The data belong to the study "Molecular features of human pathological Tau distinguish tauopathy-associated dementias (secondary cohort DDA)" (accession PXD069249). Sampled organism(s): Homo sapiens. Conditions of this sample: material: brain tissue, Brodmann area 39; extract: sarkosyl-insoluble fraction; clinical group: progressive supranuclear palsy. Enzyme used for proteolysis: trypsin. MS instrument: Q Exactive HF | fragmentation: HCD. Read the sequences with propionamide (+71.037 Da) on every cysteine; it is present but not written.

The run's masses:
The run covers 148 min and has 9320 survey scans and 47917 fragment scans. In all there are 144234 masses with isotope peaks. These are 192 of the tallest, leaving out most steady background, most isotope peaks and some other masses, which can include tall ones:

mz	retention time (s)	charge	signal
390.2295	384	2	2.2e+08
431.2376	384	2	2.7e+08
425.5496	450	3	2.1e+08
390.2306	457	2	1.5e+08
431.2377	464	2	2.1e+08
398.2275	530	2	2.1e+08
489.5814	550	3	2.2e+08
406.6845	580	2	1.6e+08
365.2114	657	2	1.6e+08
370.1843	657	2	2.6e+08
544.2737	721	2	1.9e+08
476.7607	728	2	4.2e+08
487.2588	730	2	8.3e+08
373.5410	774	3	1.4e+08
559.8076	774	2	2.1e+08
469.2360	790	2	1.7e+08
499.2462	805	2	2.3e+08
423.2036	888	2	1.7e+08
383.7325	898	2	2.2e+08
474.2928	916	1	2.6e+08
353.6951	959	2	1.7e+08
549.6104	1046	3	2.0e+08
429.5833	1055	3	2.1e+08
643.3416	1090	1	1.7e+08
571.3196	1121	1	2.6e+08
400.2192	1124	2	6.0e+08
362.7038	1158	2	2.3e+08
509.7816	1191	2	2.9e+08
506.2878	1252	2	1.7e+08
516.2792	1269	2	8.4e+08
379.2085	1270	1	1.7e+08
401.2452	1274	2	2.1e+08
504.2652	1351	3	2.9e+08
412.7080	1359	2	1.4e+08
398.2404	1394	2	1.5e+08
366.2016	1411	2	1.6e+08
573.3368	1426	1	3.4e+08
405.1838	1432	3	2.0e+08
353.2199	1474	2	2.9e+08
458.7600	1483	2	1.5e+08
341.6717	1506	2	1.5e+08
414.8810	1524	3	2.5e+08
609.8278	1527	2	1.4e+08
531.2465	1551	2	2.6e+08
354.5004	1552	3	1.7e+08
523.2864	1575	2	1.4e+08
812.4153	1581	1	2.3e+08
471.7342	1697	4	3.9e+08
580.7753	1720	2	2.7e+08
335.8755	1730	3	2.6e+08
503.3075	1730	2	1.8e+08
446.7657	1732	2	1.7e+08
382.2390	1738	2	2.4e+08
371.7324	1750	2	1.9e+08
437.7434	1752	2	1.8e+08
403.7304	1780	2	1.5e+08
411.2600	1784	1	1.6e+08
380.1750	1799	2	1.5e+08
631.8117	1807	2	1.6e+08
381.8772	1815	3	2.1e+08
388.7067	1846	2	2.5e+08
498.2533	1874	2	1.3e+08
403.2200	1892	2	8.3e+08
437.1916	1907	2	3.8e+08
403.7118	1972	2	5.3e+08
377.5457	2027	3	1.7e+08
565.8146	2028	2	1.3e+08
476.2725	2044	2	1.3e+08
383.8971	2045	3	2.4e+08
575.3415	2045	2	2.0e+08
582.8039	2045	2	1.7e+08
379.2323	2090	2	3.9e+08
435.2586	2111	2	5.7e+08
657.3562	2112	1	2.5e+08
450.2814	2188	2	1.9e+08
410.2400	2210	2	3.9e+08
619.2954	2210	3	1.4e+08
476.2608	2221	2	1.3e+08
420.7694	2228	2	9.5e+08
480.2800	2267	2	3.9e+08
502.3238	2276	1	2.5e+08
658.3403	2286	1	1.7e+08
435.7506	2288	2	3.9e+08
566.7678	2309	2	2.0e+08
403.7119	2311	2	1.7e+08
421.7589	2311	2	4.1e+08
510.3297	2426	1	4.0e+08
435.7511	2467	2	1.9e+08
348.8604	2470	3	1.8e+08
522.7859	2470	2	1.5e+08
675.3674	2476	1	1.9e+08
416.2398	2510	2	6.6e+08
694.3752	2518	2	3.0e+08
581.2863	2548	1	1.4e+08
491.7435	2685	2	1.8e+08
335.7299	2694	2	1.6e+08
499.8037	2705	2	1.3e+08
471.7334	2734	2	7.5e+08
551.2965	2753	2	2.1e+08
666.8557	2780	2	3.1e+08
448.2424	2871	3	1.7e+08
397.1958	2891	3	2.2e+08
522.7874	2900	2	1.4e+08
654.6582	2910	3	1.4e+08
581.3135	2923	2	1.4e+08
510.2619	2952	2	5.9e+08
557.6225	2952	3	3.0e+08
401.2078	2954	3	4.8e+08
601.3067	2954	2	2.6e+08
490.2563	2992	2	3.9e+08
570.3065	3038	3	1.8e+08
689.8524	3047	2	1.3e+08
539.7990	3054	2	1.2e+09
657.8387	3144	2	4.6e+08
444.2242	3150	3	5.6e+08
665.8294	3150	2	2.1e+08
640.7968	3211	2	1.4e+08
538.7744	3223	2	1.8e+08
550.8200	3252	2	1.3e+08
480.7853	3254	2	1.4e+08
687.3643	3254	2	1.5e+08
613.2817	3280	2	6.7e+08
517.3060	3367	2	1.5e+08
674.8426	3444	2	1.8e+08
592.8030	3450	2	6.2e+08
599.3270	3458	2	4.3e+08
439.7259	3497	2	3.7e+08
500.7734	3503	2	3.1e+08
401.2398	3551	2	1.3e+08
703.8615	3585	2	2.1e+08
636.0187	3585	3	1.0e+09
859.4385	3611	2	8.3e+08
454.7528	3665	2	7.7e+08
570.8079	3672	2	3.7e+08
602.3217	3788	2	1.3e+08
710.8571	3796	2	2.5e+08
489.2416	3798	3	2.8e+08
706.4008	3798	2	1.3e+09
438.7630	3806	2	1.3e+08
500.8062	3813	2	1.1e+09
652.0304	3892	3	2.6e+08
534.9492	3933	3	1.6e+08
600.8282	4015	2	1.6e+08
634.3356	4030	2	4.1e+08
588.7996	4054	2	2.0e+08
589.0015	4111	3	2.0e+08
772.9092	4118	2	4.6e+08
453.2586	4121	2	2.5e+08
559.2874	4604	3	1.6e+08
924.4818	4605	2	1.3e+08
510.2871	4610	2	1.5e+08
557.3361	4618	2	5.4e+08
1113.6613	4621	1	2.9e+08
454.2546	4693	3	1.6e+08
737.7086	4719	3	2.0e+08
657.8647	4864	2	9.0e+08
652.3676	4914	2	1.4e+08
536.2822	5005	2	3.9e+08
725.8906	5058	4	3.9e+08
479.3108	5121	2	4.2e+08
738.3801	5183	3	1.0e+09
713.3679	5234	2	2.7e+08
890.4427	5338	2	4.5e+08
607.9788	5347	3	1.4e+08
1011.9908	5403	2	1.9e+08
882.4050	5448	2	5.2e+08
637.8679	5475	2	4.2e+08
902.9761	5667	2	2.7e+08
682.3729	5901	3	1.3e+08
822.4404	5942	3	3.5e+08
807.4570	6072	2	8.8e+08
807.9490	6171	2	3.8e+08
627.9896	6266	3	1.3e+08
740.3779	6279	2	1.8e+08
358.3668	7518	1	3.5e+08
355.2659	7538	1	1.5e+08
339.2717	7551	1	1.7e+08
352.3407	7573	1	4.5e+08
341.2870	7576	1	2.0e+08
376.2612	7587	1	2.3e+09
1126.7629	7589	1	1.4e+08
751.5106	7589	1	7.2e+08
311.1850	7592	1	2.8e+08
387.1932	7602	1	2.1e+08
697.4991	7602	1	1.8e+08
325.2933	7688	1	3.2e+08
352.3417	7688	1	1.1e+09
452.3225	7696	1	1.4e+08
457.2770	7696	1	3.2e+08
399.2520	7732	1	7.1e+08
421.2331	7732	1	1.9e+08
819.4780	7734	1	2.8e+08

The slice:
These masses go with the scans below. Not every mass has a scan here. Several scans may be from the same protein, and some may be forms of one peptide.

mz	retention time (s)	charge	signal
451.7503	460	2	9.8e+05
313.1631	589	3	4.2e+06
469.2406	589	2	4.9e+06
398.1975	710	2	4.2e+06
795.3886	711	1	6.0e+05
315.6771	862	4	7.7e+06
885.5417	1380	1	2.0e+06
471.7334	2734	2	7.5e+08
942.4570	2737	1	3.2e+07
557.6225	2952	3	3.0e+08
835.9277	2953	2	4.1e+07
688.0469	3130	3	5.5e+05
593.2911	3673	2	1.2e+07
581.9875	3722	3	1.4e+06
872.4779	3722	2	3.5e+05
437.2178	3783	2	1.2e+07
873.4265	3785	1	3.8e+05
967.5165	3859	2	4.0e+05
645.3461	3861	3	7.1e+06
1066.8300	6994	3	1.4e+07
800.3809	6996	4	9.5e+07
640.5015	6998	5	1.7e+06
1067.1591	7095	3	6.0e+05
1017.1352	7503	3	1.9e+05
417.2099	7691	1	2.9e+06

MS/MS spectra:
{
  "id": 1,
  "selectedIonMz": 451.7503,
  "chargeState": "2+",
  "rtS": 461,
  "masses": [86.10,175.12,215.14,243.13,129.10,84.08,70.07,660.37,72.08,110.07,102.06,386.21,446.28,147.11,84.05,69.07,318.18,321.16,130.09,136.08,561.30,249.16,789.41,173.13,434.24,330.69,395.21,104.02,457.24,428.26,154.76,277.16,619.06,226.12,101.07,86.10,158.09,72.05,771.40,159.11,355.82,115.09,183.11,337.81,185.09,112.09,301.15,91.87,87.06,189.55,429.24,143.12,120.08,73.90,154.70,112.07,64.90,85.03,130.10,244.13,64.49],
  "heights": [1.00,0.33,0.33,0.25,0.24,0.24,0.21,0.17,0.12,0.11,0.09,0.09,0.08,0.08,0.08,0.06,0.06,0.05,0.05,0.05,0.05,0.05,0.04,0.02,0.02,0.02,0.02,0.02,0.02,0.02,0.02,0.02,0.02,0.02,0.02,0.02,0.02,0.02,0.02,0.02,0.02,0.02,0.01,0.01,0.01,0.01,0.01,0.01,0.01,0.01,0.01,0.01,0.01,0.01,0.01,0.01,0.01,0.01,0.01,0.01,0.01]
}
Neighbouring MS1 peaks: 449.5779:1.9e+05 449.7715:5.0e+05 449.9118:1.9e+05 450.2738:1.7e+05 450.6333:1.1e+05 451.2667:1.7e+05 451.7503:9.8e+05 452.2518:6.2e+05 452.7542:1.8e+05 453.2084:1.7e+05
Ions assigned:
  147.11 y(1) +K
  318.18 y(3) +NG
  446.28 y(4) +K
  561.30 y(5) +D
  660.37 y(6) +V
  330.69 y(6)++
  789.41 y(7) +E
  395.21 y(7)++
  243.13 b(2) +IE
  457.24 b(4) +VD
  129.10 y(1)-H2O
  130.09 y(1)-NH3
  301.15 y(3)-NH3
  428.26 y(4)-H2O
  771.40 y(7)-H2O
  386.21 y(7)-H2O++
  215.14 a(2)
  429.24 a(4)
  72.08 immonium V
  84.05 immonium E-H2O
  84.08 immonium K-NH3
  86.10 immonium L/I
  87.06 immonium N
  102.06 immonium E
Peptide: IEVDKNGK [very high]
Protein: Versican core protein (VCAN, P13611)

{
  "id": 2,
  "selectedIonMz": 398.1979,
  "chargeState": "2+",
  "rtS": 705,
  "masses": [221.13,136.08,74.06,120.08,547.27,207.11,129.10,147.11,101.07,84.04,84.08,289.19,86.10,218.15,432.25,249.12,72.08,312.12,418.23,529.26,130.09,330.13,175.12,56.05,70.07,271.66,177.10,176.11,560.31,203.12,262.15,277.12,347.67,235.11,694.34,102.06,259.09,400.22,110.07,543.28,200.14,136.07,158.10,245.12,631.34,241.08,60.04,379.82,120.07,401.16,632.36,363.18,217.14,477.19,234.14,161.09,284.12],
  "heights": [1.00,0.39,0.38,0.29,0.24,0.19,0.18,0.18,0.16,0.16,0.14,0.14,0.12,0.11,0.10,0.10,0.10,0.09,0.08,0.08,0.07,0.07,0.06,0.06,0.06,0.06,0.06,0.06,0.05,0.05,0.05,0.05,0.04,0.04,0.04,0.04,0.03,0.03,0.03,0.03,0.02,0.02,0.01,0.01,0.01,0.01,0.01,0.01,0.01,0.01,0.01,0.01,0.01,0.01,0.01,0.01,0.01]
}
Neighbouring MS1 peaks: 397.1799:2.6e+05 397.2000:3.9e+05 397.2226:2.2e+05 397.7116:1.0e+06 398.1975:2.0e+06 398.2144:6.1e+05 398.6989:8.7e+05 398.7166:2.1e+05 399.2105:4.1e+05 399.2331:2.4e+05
Ions assigned:
  147.11 y(1) +K
  218.15 y(2) +A
  289.19 y(3) +A
  418.23 y(4) +E
  547.27 y(5) +E
  694.34 y(6) +F
  347.67 y(6)++
  249.12 b(2) +TF
  129.10 y(1)-H2O
  130.09 y(1)-NH3
  200.14 y(2)-H2O
  400.22 y(4)-H2O
  529.26 y(5)-H2O
  74.06 a(1)
  221.13 a(2)
  241.08 internal-EE-H2O
  259.09 internal-EE
  277.12 internal-FE
  312.12 internal-EEA-H2O
  330.13 internal-EEA
  401.16 internal-EEAA
  84.04 immonium E-H2O
  84.08 immonium K-NH3
  102.06 immonium E
  120.08 immonium F
Peptide: TFEEAAK [very high]
Protein: Versican core protein (VCAN, P13611)

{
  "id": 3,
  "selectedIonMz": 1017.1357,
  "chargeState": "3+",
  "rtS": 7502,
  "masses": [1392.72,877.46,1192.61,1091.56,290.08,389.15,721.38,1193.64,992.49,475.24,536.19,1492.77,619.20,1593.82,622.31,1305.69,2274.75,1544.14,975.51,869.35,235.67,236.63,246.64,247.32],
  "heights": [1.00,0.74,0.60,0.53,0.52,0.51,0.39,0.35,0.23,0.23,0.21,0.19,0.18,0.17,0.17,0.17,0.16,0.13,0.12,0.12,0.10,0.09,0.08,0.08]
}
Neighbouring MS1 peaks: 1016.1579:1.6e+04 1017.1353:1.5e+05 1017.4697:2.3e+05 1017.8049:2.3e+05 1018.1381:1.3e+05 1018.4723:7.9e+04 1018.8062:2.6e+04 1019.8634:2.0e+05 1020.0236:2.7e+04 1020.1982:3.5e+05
Ions assigned:
  475.24 y(3) +HYR
  622.31 y(4) +F
  721.38 y(5) +V
  877.46 y(7) +GV
  992.49 y(8) +D
  1091.56 y(9) +V
  1192.61 y(10) +T
  1305.69 y(11) +L
  1392.72 y(12) +S
  290.08 b(2) +CD
  389.15 b(3) +V
  536.19 b(4) +M(+15.99)
  869.35 b(7) +YGI
Peptide: CDVM(+15.99)YGIEDTQDTVSLTVDGVVFHYR [very high]
Protein: Versican core protein (VCAN, P13611)

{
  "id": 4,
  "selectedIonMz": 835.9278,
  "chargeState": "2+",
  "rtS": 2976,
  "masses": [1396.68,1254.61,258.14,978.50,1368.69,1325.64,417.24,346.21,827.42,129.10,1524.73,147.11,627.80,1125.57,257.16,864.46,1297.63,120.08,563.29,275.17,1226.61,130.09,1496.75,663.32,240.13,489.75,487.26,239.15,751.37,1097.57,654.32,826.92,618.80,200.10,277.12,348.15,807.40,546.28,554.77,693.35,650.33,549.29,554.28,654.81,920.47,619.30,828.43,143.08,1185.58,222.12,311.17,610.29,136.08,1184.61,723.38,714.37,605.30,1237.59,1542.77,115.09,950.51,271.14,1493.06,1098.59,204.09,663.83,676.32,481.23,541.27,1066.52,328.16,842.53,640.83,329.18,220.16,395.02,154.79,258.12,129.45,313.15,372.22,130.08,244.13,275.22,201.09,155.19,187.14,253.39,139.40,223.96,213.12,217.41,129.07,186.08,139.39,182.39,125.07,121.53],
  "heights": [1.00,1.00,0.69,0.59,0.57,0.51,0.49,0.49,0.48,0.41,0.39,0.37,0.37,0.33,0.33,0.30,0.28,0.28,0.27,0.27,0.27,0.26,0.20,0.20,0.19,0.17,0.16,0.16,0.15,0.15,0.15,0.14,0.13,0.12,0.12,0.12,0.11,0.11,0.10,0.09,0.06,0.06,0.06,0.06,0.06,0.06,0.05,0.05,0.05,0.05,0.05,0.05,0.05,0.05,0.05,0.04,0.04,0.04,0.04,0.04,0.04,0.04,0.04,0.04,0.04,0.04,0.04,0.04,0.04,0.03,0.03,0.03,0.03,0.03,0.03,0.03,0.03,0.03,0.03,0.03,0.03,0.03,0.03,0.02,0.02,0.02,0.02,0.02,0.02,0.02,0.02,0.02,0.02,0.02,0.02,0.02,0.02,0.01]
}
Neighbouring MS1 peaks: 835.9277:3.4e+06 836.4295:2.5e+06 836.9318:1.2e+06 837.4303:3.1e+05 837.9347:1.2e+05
Ions assigned:
  147.11 y(1) +K
  275.17 y(2) +Q
  346.21 y(3) +A
  417.24 y(4) +A
  546.28 y(5) +E
  693.35 y(6) +F
  807.40 y(7) +N
  920.47 y(8) +L
  714.37 y(12)++
  143.08 b(2) +AA
  244.13 b(3) +T
  487.26 b(5) +SR
  650.33 b(6) +Y
  751.37 b(7) +T
  864.46 b(8) +L
  978.50 b(9) +N
  489.75 b(9)++
  1125.57 b(10) +F
  563.29 b(10)++
  1254.61 b(11) +E
  627.80 b(11)++
  1325.64 b(12) +A
  663.32 b(12)++
  1396.68 b(13) +A
  1524.73 b(14) +Q
  129.10 y(1)-H2O
  130.09 y(1)-NH3
  257.16 y(2)-H2O
  258.14 y(2)-NH3
  329.18 y(3)-NH3
  676.32 y(6)-NH3
  313.15 b(4)-H2O
  481.23 b(9)-NH3++
  554.28 b(10)-H2O++
  554.77 b(10)-NH3++
  1237.59 b(11)-NH3
  618.80 b(11)-H2O++
  619.30 b(11)-NH3++
  654.32 b(12)-H2O++
  654.81 b(12)-NH3++
  115.09 a(2)
  723.38 a(7)
  950.51 a(9)
  1097.57 a(10)
  1226.61 a(11)
  1368.69 a(13)
  1496.75 a(14)
  826.92 prec-H2O++
  827.42 prec-NH3++
  200.10 internal-AQ
  201.09 internal-EA
  271.14 internal-AAQ
  277.12 internal-FE
  348.15 internal-FEA
  120.08 immonium F
  136.08 immonium Y
Peptide: AATSRYTLNFEAAQK [very high]
Protein: Versican core protein (VCAN, P13611)

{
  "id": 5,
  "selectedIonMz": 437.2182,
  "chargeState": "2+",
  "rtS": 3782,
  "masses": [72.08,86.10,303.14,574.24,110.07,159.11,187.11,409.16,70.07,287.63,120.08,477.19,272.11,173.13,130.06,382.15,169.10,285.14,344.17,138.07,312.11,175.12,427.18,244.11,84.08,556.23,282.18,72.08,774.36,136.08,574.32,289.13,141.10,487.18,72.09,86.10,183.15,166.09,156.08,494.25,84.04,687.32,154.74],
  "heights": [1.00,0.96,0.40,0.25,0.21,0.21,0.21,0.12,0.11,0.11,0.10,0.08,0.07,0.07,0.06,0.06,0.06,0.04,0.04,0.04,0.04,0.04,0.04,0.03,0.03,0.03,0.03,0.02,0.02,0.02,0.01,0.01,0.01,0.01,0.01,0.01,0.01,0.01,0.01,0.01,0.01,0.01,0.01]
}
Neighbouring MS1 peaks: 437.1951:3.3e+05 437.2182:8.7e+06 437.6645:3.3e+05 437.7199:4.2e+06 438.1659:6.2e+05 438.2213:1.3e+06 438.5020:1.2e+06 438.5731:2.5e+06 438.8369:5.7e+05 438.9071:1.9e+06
Ions assigned:
  166.09 y(1) +F
  303.14 y(2) +H
  477.19 y(3) +C
  574.24 y(4) +P
  287.63 y(4)++
  687.32 y(5) +L
  344.17 y(5)++
  774.36 y(6) +S
  187.11 b(2) +VS
  285.14 y(2)-H2O
  556.23 y(4)-H2O
  169.10 b(2)-H2O
  282.18 b(3)-H2O
  159.11 a(2)
  244.11 internal-PC-CO
  272.11 internal-PC
  312.11 internal-CH
  409.16 internal-PCH
  70.07 immonium P
  72.08 immonium V
  86.10 immonium L/I
  110.07 immonium H
  120.08 immonium F
Peptide: VSLPCHF [very high]
Protein: Versican core protein (VCAN, P13611)

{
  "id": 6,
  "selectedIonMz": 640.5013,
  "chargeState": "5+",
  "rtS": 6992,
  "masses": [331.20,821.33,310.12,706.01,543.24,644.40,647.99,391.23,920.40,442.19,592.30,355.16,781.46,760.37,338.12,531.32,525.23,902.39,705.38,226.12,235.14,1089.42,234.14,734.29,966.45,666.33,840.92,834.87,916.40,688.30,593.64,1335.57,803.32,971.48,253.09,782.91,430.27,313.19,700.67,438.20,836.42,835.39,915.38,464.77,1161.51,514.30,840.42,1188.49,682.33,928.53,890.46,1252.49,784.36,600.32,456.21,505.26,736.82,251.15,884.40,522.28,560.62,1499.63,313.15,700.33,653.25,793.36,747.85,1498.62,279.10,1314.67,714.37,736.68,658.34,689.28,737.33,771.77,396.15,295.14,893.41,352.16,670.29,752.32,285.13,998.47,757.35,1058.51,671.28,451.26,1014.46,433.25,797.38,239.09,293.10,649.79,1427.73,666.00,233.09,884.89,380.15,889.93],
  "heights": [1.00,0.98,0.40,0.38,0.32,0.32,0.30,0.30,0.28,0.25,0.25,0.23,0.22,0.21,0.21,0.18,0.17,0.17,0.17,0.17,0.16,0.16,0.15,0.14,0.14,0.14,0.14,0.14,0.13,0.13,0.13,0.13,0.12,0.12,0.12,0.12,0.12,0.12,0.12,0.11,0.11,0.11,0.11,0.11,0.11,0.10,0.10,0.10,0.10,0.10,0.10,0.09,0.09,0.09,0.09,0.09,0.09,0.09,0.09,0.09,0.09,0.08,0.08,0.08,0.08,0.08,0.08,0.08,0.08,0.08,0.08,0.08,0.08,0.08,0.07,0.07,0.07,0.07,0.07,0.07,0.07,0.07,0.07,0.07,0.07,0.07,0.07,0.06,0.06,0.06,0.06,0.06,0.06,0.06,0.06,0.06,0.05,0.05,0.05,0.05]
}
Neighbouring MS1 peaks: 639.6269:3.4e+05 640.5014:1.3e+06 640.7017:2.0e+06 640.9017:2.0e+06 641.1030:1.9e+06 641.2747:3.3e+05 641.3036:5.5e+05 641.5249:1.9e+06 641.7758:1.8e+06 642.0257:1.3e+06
Ions assigned:
  234.14 y(2) +SK
  331.20 y(3) +P
  430.27 y(4) +V
  531.32 y(5) +T
  644.40 y(6) +L
  781.46 y(7) +H
  391.23 y(7)++
  928.53 y(8) +F
  464.77 y(8)++
  514.30 y(9)++ +V
  600.32 y(11)++ +GD
  1314.67 y(12) +D
  1427.73 y(13) +L
  714.37 y(13)++
  782.91 y(14)++ +H
  522.28 y(14)+++
  840.42 y(15)++ +D
  560.62 y(15)+++
  593.64 y(16)+++ +V
  971.48 y(17)++ +Y
  647.99 y(17)+++
  1058.51 y(18)++ +C
  706.01 y(18)+++
  760.37 y(19)+++ +Y
  313.15 b(3) +SPQ
  442.19 b(4) +E
  543.24 b(5) +T
  821.33 b(7) +YD
  920.40 b(8) +V
  313.19 y(3)-H2O
  705.38 y(13)-H2O++
  295.14 b(3)-H2O
  525.23 b(5)-H2O
  688.30 b(6)-H2O
  689.28 b(6)-NH3
  803.32 b(7)-H2O
  902.39 b(8)-H2O
  226.12 internal-PQ
  251.15 internal-HL
  253.09 internal-DH
  279.10 internal-YD
  285.13 internal-FH
  310.12 internal-YC-CO
  338.12 internal-YC
  352.16 internal-VDH
  355.16 internal-PQE
  451.26 internal-HLTV
  456.21 internal-PQET
  734.29 internal-PQETYD
Peptide: SPQETYDVYCYVDHLDGDVFHLTVPSK [very high]
Protein: Versican core protein (VCAN, P13611)

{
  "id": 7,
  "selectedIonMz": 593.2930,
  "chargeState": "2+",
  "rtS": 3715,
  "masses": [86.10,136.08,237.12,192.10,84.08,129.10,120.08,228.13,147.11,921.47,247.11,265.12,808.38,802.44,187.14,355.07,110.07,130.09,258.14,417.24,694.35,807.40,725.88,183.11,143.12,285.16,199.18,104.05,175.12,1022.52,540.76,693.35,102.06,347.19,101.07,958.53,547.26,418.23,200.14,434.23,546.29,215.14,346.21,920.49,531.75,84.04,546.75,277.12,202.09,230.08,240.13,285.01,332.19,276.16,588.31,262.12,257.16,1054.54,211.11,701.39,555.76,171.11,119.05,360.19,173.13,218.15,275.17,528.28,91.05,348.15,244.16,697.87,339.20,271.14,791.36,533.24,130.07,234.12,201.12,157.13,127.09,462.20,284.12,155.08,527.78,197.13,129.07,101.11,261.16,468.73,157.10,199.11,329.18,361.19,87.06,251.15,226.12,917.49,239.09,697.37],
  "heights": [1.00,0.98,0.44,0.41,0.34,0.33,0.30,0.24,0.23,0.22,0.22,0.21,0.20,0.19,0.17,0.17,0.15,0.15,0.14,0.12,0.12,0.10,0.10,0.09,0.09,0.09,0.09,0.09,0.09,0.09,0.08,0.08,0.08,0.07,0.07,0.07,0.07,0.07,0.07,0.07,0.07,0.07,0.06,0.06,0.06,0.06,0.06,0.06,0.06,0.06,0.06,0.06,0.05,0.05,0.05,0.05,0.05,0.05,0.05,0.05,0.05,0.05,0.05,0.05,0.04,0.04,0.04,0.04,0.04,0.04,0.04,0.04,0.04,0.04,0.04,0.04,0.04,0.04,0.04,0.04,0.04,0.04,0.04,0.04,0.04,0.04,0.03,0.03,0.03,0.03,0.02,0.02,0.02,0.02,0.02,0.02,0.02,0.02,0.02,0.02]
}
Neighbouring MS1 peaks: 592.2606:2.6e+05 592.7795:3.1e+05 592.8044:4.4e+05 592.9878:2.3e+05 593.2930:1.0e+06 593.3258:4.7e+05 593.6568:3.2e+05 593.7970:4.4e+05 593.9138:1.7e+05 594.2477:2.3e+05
Against scan 4, this peptide measures about 485.27 Da lighter. Recurring here: that scan's y(1), y(2), y(3), y(4), y(5) and y(6).
Ions assigned:
  147.11 y(1) +K
  275.17 y(2) +Q
  346.21 y(3) +A
  417.24 y(4) +A
  546.29 y(5) +E
  693.35 y(6) +F
  808.38 y(7) +N(+0.98)
  921.47 y(8) +L
  1022.52 y(9) +T
  265.12 b(2) +YT
  129.10 y(1)-H2O
  130.09 y(1)-NH3
  257.16 y(2)-H2O
  258.14 y(2)-NH3
  329.18 y(3)-NH3
  528.28 y(5)-H2O
  791.36 y(7)-NH3
  247.11 b(2)-H2O
  360.19 b(3)-H2O
  237.12 a(2)
  187.14 internal-TL-CO
  197.13 internal-TL-H2O
  215.14 internal-TL
  271.14 internal-AAQ
  277.12 internal-FE
  348.15 internal-FEA
  84.04 immonium E-H2O
  84.08 immonium K-NH3
  86.10 immonium L/I
  101.07 immonium Q
  101.11 immonium K
  102.06 immonium E
  120.08 immonium F
  136.08 immonium Y
Peptide: YTLN(+0.98)FEAAQK [very high]
Protein: Versican core protein (VCAN, P13611)

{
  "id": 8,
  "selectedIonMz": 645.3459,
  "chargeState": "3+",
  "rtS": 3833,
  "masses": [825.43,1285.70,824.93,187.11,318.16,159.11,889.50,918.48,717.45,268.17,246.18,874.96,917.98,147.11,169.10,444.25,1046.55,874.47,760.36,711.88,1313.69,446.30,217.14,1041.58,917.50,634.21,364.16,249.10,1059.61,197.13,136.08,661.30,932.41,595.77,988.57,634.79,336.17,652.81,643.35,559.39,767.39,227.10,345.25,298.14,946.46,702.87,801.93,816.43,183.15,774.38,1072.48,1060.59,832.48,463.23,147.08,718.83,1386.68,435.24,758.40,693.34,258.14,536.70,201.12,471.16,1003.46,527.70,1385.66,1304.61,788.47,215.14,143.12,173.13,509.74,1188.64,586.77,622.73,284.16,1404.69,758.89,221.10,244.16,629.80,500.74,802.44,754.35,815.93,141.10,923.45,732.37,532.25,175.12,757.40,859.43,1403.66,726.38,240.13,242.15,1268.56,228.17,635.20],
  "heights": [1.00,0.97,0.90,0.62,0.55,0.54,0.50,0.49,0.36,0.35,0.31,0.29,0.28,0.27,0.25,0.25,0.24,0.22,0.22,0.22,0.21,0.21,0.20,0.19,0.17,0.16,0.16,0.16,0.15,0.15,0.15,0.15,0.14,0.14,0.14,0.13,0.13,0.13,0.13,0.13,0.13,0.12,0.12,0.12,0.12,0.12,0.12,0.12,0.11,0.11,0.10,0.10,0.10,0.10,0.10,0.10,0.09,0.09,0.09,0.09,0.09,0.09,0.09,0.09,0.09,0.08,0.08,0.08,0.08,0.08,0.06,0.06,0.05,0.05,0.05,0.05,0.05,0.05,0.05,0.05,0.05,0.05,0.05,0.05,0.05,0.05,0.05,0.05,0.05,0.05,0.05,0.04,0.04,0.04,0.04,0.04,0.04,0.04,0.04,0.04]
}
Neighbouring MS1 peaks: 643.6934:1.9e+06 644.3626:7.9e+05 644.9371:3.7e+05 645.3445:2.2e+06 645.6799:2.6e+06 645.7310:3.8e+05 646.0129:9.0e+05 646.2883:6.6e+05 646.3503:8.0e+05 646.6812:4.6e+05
Ions assigned:
  147.11 y(1) +K
  246.18 y(2) +V
  345.25 y(3) +V
  173.13 y(3)++
  446.30 y(4) +T
  559.39 y(5) +L
  717.45 y(7) +AS
  832.48 y(8) +D
  889.50 y(9) +G
  988.57 y(10) +V
  1059.61 y(11) +A
  1188.64 y(12) +E
  1285.70 y(13) +P
  643.35 y(13)++
  711.88 y(14)++ +H
  824.93 y(16)++ +PT(+27.99)
  874.47 y(17)++ +V
  917.98 y(18)++ +S
  187.11 b(2) +VS
  946.46 b(9)
  228.17 y(2)-H2O
  215.14 y(4)-NH3++
  1041.58 y(11)-H2O
  767.39 y(15)-H2O++
  815.93 y(16)-H2O++
  169.10 b(2)-H2O
  268.17 b(3)-H2O
  159.11 a(2)
  197.13 internal-VP
  201.12 internal-SL
  227.10 internal-PT(+27.99)
  284.16 internal-SVP
  298.14 internal-PEA
  364.16 internal-PT(+27.99)H
  463.23 internal-VPT(+27.99)H
  661.30 internal-PT(+27.99)HPEA
  825.43 y(16)++ isotope
  918.48 y(18)++ isotope
Peptide: VSVPT(+27.99)HPEAVGDASLTVVK [high]
Protein: Versican core protein (VCAN, P13611)

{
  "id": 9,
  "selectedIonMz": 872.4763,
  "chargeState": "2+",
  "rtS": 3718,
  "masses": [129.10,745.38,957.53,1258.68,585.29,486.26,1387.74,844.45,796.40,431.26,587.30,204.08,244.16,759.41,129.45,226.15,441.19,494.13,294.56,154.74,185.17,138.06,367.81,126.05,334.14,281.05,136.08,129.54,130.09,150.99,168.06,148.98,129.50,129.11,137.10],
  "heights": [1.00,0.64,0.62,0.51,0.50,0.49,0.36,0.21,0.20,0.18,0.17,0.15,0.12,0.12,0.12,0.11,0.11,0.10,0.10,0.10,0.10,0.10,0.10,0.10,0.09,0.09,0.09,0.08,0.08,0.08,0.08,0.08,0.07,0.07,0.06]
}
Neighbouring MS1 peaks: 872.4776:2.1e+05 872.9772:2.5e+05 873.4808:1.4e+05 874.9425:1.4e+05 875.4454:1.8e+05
Ions assigned:
  431.26 y(4)
  745.38 y(7) +AQN(+0.98)
  844.45 y(8) +V
  957.53 y(9) +L
  1258.68 y(12) +TTV
  1387.74 y(13) +E
  486.26 b(4)
  587.30 b(5) +T
  129.10 y(1)-H2O
  130.09 y(1)-NH3
Peptide: DLKETTVLVAQN(+0.98)GNIK [high]
Protein: Versican core protein (VCAN, P13611)

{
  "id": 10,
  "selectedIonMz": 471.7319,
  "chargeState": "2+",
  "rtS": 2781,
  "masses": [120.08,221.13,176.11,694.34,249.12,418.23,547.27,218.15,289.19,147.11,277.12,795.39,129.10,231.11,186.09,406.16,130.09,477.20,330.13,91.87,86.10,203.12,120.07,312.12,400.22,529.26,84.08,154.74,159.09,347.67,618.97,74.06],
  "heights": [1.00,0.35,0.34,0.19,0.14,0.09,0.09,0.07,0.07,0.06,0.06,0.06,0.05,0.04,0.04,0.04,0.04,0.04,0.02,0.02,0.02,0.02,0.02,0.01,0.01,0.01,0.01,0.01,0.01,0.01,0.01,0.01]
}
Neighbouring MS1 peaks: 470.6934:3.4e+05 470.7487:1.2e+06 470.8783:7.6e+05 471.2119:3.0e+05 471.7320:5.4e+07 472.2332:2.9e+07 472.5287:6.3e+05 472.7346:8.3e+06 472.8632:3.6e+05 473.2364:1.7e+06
Compared with scan 2, the neutral mass is about 147.07 Da heavier. The peaks in common include that scan's y(1), y(2), y(3), y(4), y(5), y(6) and y(6)++.
Ions assigned:
  147.11 y(1) +K
  218.15 y(2) +A
  289.19 y(3) +A
  418.23 y(4) +E
  547.27 y(5) +E
  694.34 y(6) +F
  347.67 y(6)++
  795.39 y(7) +T
  249.12 b(2) +FT
  129.10 y(1)-H2O
  130.09 y(1)-NH3
  400.22 y(4)-H2O
  529.26 y(5)-H2O
  231.11 b(2)-H2O
  221.13 a(2)
  277.12 internal-FE
  312.12 internal-EEA-H2O
  330.13 internal-EEA
  406.16 internal-FEE
  477.20 internal-FEEA
  74.06 immonium T
  84.08 immonium K-NH3
  120.08 immonium F
Peptide: FTFEEAAK [very high]
Protein: Versican core protein (VCAN, P13611)

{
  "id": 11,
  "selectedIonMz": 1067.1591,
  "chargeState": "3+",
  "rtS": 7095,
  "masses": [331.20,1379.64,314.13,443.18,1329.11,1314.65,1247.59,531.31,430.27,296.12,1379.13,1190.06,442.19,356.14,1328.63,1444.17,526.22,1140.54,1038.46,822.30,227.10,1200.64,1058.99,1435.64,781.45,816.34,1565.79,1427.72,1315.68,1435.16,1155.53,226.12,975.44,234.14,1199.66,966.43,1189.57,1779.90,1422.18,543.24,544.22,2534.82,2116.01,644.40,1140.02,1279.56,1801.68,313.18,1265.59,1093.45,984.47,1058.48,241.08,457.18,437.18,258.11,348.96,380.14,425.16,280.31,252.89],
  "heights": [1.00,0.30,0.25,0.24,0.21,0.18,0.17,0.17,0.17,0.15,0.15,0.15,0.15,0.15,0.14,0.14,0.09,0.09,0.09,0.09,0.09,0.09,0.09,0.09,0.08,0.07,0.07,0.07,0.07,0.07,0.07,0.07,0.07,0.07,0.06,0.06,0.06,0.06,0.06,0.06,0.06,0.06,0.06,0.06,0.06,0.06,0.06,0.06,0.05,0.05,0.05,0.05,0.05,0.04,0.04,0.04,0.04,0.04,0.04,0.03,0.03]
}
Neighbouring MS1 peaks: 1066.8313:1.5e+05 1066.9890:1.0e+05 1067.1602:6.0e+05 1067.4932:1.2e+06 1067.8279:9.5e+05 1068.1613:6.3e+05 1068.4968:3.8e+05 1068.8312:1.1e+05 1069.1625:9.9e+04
Against scan 6, the neutral mass is about 0.99 Da heavier. Recurring here: scan 6's y(2), y(3), y(4), y(5), y(6), y(7) and y(12). Shifted by that mass: that scan's b(3) to 314.13, b(4) to 443.18, b(5) to 544.22, b(7) to 822.30.
Ions assigned:
  234.14 y(2) +SK
  331.20 y(3) +P
  430.27 y(4) +V
  531.31 y(5) +T
  644.40 y(6) +L
  781.45 y(7) +H
  1199.66 y(11)
  1314.65 y(12) +D
  2116.01 y(18)
  1140.02 y(19)++ +Y
  1189.57 y(20)++ +V
  1328.63 y(22)++ +YD
  1379.13 y(23)++ +T
  314.13 b(3) +SPQ(+0.98)
  443.18 b(4) +E
  544.22 b(5) +T
  822.30 b(7) +YD
  1435.16 b(24)++
  313.18 y(3)-H2O
  296.12 b(3)-H2O
  526.22 b(5)-H2O
  227.10 internal-PQ(+0.98)
  356.14 internal-PQ(+0.98)E
  380.14 internal-TYD
  437.18 internal-VYC
  1190.06 y(20)++ isotope
  1379.64 y(23)++ isotope
Peptide: SPQ(+0.98)ETYDVYCYVDHLDGDVFHLTVPSK [high]
Protein: Versican core protein (VCAN, P13611)

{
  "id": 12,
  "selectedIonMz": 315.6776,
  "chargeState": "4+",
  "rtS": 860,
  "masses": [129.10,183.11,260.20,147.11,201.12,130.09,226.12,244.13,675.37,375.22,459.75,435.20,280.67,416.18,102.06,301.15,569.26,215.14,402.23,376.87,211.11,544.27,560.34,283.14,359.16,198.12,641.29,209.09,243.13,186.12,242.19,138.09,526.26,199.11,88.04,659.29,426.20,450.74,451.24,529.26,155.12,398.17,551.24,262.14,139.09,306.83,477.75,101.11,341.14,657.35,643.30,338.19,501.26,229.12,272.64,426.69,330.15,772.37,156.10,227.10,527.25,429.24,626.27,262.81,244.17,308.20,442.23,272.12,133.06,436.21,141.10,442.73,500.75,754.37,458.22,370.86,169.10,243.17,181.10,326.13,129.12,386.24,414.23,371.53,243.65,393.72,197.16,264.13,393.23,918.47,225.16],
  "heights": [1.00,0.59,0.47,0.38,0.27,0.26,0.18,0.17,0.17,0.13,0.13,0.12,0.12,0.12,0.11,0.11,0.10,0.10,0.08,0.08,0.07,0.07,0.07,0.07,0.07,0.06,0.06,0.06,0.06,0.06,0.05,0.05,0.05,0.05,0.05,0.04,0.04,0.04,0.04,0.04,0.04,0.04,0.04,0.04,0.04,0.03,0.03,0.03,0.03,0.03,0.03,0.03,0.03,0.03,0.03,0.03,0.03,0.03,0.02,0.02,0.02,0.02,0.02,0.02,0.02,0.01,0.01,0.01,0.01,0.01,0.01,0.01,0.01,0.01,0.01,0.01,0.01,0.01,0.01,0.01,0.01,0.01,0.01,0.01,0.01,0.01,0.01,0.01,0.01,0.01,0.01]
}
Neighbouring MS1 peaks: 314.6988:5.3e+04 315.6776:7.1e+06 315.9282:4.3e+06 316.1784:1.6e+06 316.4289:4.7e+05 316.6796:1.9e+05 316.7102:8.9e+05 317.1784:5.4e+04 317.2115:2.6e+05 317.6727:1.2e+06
Relative to scan 1, this peptide measures about 357.20 Da heavier. The peaks in common include that scan's b(2) and y(1). Moved by the same mass: scan 1's y(3) to 675.37 (y(6) here).
Ions assigned:
  147.11 y(1) +K
  260.20 y(2) +L
  375.22 y(3) +D
  560.34 y(5) +GK
  280.67 y(5)++
  675.37 y(6) +N(+0.98)
  338.19 y(6)++
  402.23 y(7)++ +K
  459.75 y(8)++ +D
  306.83 y(8)+++
  243.13 b(2) +IE
  500.75 b(9)++
  129.10 y(1)-H2O
  130.09 y(1)-NH3
  242.19 y(2)-H2O
  243.17 y(2)-NH3
  243.65 y(4)-NH3++
  657.35 y(6)-H2O
  393.23 y(7)-H2O++
  393.72 y(7)-NH3++
  450.74 y(8)-H2O++
  451.24 y(8)-NH3++
  215.14 a(2)
  301.15 internal-KN(+0.98)G
  359.16 internal-DKN(+0.98)
  414.23 internal-GKDL
  416.18 internal-DKN(+0.98)G
  429.24 internal-KN(+0.98)GK
  458.22 internal-VDKN(+0.98)
  88.04 immonium D
  101.11 immonium K
  102.06 immonium E
Peptide: IEVDKN(+0.98)GKDLK [very high]
Protein: Versican core protein (VCAN, P13611)

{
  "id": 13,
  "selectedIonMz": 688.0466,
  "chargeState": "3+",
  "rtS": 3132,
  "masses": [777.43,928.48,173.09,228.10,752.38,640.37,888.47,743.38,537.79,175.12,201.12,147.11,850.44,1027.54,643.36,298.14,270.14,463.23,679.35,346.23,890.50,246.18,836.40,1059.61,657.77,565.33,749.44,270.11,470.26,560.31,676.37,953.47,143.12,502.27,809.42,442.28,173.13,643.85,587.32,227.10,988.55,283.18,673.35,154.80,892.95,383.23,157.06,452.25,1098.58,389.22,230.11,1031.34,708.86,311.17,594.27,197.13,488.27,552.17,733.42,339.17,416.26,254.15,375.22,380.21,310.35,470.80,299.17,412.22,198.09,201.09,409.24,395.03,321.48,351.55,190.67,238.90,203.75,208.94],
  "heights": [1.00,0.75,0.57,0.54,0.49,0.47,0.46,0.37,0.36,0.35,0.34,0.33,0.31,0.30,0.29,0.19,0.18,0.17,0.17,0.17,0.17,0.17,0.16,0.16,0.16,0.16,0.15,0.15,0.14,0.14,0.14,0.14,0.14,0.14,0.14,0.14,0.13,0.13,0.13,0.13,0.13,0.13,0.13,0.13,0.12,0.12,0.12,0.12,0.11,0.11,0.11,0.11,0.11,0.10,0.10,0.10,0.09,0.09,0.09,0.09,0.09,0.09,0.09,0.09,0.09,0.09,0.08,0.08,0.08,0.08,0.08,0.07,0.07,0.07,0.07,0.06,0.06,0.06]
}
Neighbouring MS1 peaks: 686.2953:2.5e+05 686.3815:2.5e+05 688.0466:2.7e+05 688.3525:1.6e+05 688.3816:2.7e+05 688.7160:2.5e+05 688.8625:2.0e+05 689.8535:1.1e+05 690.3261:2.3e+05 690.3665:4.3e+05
Compared with scan 8, this peptide measures about 128.10 Da heavier. Recurring here: scan 8's y(1), y(2), y(3)++, y(10), y(11) and y(13)++.
Ions assigned:
  147.11 y(1) +K
  246.18 y(2) +V
  173.13 y(3)++ +V
  988.55 y(10)
  1059.61 y(11) +A
  643.36 y(13)++ +PE
  442.28 b(4)
  640.37 b(6) +PT
  777.43 b(7) +H
  389.22 b(7)++
  502.27 b(9)++ +PE
  537.79 b(10)++ +A
  587.32 b(11)++ +V
  673.35 b(13)++ +GD
  708.86 b(14)++ +A
  752.38 b(15)++ +S
  380.21 b(7)-H2O++
  743.38 b(15)-H2O++
  850.44 b(17)-H2O++
  749.44 a(7)
  298.14 internal-PEA
  383.23 internal-VSVP
Peptide: RVSVPTHPEAVGDASLTVVK [very high]
Protein: Versican core protein (VCAN, P13611)

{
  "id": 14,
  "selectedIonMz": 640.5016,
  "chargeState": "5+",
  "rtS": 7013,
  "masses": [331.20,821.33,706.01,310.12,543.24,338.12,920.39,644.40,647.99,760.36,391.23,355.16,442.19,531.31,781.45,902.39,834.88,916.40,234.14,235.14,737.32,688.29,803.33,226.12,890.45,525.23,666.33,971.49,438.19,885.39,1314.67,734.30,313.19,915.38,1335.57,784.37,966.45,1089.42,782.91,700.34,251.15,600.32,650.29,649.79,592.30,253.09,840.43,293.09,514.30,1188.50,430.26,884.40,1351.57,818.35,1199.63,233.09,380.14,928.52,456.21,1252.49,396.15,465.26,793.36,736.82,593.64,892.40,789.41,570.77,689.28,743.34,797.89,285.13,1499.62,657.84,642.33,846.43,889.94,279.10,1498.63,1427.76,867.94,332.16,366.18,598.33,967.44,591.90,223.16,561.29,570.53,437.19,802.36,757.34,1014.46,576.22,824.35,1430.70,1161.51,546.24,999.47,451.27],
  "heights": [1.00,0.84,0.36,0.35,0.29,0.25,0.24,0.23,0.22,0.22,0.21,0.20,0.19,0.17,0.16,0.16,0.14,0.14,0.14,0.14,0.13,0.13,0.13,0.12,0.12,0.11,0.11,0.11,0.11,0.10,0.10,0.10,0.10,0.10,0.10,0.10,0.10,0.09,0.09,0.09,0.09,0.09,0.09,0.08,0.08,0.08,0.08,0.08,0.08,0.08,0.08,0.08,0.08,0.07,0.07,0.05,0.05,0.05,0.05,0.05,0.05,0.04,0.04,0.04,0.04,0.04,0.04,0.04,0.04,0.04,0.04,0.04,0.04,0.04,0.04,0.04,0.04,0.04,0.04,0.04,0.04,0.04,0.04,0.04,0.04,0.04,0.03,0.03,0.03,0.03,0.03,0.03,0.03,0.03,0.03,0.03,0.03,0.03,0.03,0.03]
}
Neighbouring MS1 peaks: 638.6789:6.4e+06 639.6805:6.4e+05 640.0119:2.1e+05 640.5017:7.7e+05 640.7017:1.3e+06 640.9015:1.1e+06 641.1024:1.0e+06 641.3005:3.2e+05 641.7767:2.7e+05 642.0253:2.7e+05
Same precursor as scan 6 and at about the same time. Shared peaks include scan 6's y(13), y(14)++, y(15)++, y(16)+++, y(17)++, y(17)+++, y(18)+++ and y(19)+++.
Ions assigned:
  234.14 y(2) +SK
  331.20 y(3) +P
  430.26 y(4) +V
  531.31 y(5) +T
  644.40 y(6) +L
  781.45 y(7) +H
  391.23 y(7)++
  928.52 y(8) +F
  514.30 y(9)++ +V
  1199.63 y(11) +GD
  600.32 y(11)++
  1314.67 y(12) +D
  657.84 y(12)++
  1427.76 y(13) +L
  782.91 y(14)++ +H
  840.43 y(15)++ +D
  889.94 y(16)++ +V
  593.64 y(16)+++
  971.49 y(17)++ +Y
  647.99 y(17)+++
  706.01 y(18)+++ +C
  760.36 y(19)+++ +Y
  442.19 b(4)
  543.24 b(5) +T
  821.33 b(7) +YD
  920.39 b(8) +V
  313.19 y(3)-H2O
  525.23 b(5)-H2O
  688.29 b(6)-H2O
  689.28 b(6)-NH3
  803.33 b(7)-H2O
  902.39 b(8)-H2O
  892.40 a(8)
  223.16 internal-HL-CO
  226.12 internal-PQ
  251.15 internal-HL
  253.09 internal-DH
  279.10 internal-YD
  285.13 internal-FH
  310.12 internal-YC-CO
  338.12 internal-YC
  355.16 internal-PQE
  366.18 internal-DHL
  380.14 internal-TYD
  437.19 internal-VYC
  451.27 internal-HLTV
  456.21 internal-PQET
  734.30 internal-PQETYD
Peptide: SPQETYDVYCYVDHLDGDVFHLTVPSK [very high]
Protein: Versican core protein (VCAN, P13611)

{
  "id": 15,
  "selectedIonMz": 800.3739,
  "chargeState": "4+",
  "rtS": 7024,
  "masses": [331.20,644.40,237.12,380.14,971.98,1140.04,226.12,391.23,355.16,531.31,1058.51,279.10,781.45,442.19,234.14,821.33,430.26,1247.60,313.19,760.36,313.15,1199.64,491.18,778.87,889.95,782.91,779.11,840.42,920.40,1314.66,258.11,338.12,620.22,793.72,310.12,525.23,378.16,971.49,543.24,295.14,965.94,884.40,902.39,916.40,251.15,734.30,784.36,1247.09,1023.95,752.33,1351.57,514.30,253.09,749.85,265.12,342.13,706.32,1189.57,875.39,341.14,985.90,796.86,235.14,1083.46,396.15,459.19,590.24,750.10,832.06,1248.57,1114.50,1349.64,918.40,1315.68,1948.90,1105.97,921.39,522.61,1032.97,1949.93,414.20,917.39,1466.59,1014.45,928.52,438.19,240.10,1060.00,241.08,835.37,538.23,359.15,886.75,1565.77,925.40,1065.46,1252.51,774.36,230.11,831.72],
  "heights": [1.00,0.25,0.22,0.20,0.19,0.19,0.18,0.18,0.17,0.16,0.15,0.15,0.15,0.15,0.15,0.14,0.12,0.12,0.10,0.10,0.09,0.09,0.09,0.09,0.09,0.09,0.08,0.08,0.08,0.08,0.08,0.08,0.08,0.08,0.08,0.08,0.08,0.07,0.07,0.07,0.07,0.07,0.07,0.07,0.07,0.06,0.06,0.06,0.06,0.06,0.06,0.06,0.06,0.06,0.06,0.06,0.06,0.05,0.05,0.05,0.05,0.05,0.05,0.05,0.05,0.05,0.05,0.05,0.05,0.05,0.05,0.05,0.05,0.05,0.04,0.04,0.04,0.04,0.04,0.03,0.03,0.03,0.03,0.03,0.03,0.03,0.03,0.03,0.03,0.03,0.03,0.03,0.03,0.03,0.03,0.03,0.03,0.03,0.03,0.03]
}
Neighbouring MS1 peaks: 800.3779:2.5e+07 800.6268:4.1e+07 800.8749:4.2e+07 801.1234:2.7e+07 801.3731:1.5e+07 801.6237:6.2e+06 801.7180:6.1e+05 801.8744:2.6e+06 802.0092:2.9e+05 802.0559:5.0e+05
The same neutral mass as scan 6, at another charge. Recurring here: that scan's y(8), y(9)++, y(12), y(14)++, y(15)++, y(17)++, y(18)++ and y(19)+++.
Ions assigned:
  234.14 y(2) +SK
  331.20 y(3) +P
  430.26 y(4) +V
  531.31 y(5) +T
  644.40 y(6) +L
  781.45 y(7) +H
  391.23 y(7)++
  928.52 y(8) +F
  514.30 y(9)++ +V
  1199.64 y(11) +GD
  1314.66 y(12) +D
  782.91 y(14)++ +HL
  840.42 y(15)++ +D
  889.95 y(16)++ +V
  971.49 y(17)++ +Y
  1058.51 y(18)++ +C
  1140.04 y(19)++ +Y
  760.36 y(19)+++
  1189.57 y(20)++ +V
  1247.09 y(21)++ +D
  831.72 y(21)+++
  313.15 b(3) +SPQ
  442.19 b(4) +E
  543.24 b(5) +T
  821.33 b(7) +YD
  920.40 b(8) +V
  1083.46 b(9) +Y
  313.19 y(3)-H2O
  295.14 b(3)-H2O
  525.23 b(5)-H2O
  902.39 b(8)-H2O
  1065.46 b(9)-H2O
  414.20 a(4)
  226.12 internal-PQ
  230.11 internal-QE-CO
  237.12 internal-TY-CO
  240.10 internal-QE-H2O
  251.15 internal-HL
  253.09 internal-DH
  258.11 internal-QE
  265.12 internal-TY
  279.10 internal-YD
  310.12 internal-YC-CO
  338.12 internal-YC
  341.14 internal-QET-H2O
  355.16 internal-PQE
  359.15 internal-QET
  378.16 internal-YDV
  380.14 internal-TYD
  734.30 internal-PQETYD
  832.06 y(21)+++ isotope
  1247.60 y(21)++ isotope
Peptide: SPQETYDVYCYVDHLDGDVFHLTVPSK [very high]
Protein: Versican core protein (VCAN, P13611)

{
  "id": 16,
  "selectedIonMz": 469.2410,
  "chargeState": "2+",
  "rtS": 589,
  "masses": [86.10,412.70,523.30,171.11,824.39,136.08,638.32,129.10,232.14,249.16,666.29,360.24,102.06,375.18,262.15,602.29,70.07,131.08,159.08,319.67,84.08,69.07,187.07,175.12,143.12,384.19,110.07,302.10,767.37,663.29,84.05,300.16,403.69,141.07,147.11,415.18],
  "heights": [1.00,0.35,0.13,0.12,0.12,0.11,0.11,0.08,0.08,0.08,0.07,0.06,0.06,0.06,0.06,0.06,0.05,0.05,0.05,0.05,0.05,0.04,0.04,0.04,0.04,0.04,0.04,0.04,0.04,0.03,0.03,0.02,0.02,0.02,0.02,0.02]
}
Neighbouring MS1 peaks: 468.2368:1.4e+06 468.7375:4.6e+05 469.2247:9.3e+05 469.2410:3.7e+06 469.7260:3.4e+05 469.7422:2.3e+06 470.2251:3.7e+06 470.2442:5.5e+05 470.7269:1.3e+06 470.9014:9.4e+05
Ions assigned:
  175.12 y(1) +R
  232.14 y(2) +G
  360.24 y(3) +K
  523.30 y(4) +Y
  262.15 y(4)++
  638.32 y(5) +D
  319.67 y(5)++
  767.37 y(6) +Q(+0.98)
  384.19 y(6)++
  824.39 y(7) +G
  412.70 y(7)++
  171.11 b(2) +IG
  300.16 b(3) +Q(+0.98)
  415.18 b(4) +D
  375.18 y(6)-H2O++
  403.69 y(7)-H2O++
  143.12 a(2)
  159.08 internal-GQ(+0.98)-CO
  187.07 internal-GQ(+0.98)
  302.10 internal-GQ(+0.98)D
  84.08 immonium K-NH3
  86.10 immonium L/I
  136.08 immonium Y
Peptide: IGQ(+0.98)DYKGR [very high]
Protein: Versican core protein (VCAN, P13611)

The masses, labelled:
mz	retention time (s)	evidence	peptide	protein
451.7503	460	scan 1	IEVDKNGK	VCAN
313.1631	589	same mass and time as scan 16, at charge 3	IGQ(+0.98)DYKGR	VCAN
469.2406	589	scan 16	IGQ(+0.98)DYKGR	VCAN
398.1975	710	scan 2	TFEEAAK	VCAN
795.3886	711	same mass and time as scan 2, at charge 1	TFEEAAK	VCAN
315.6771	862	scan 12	IEVDKN(+0.98)GKDLK	VCAN
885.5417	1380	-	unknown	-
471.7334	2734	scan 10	FTFEEAAK	VCAN
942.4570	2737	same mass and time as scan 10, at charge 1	FTFEEAAK	VCAN
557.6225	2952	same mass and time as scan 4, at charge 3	AATSRYTLNFEAAQK	VCAN
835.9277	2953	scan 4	AATSRYTLNFEAAQK	VCAN
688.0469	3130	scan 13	RVSVPTHPEAVGDASLTVVK	VCAN
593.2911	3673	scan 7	YTLN(+0.98)FEAAQK	VCAN
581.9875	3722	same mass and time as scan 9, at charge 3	DLKETTVLVAQN(+0.98)GNIK	VCAN
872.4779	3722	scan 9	DLKETTVLVAQN(+0.98)GNIK	VCAN
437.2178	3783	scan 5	VSLPCHF	VCAN
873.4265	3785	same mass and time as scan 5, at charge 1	VSLPCHF	VCAN
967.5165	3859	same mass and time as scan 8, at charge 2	VSVPT(+27.99)HPEAVGDASLTVVK	VCAN
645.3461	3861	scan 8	VSVPT(+27.99)HPEAVGDASLTVVK	VCAN
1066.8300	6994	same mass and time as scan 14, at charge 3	SPQETYDVYCYVDHLDGDVFHLTVPSK	VCAN
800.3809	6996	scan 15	SPQETYDVYCYVDHLDGDVFHLTVPSK	VCAN
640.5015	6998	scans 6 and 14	SPQETYDVYCYVDHLDGDVFHLTVPSK	VCAN
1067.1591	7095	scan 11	SPQ(+0.98)ETYDVYCYVDHLDGDVFHLTVPSK	VCAN
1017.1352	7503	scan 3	CDVM(+15.99)YGIEDTQDTVSLTVDGVVFHYR	VCAN
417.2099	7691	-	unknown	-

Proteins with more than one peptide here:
- Scans 1, 2, 3, 4, 5, 6, 7, 8, 9, 10, 11, 12, 13, 14, 15 and 16: 13 peptides of Versican core protein (VCAN, P13611). These scans cover residues 40-46, 69-119, 130-170 and 234-268 of its 3396 residues.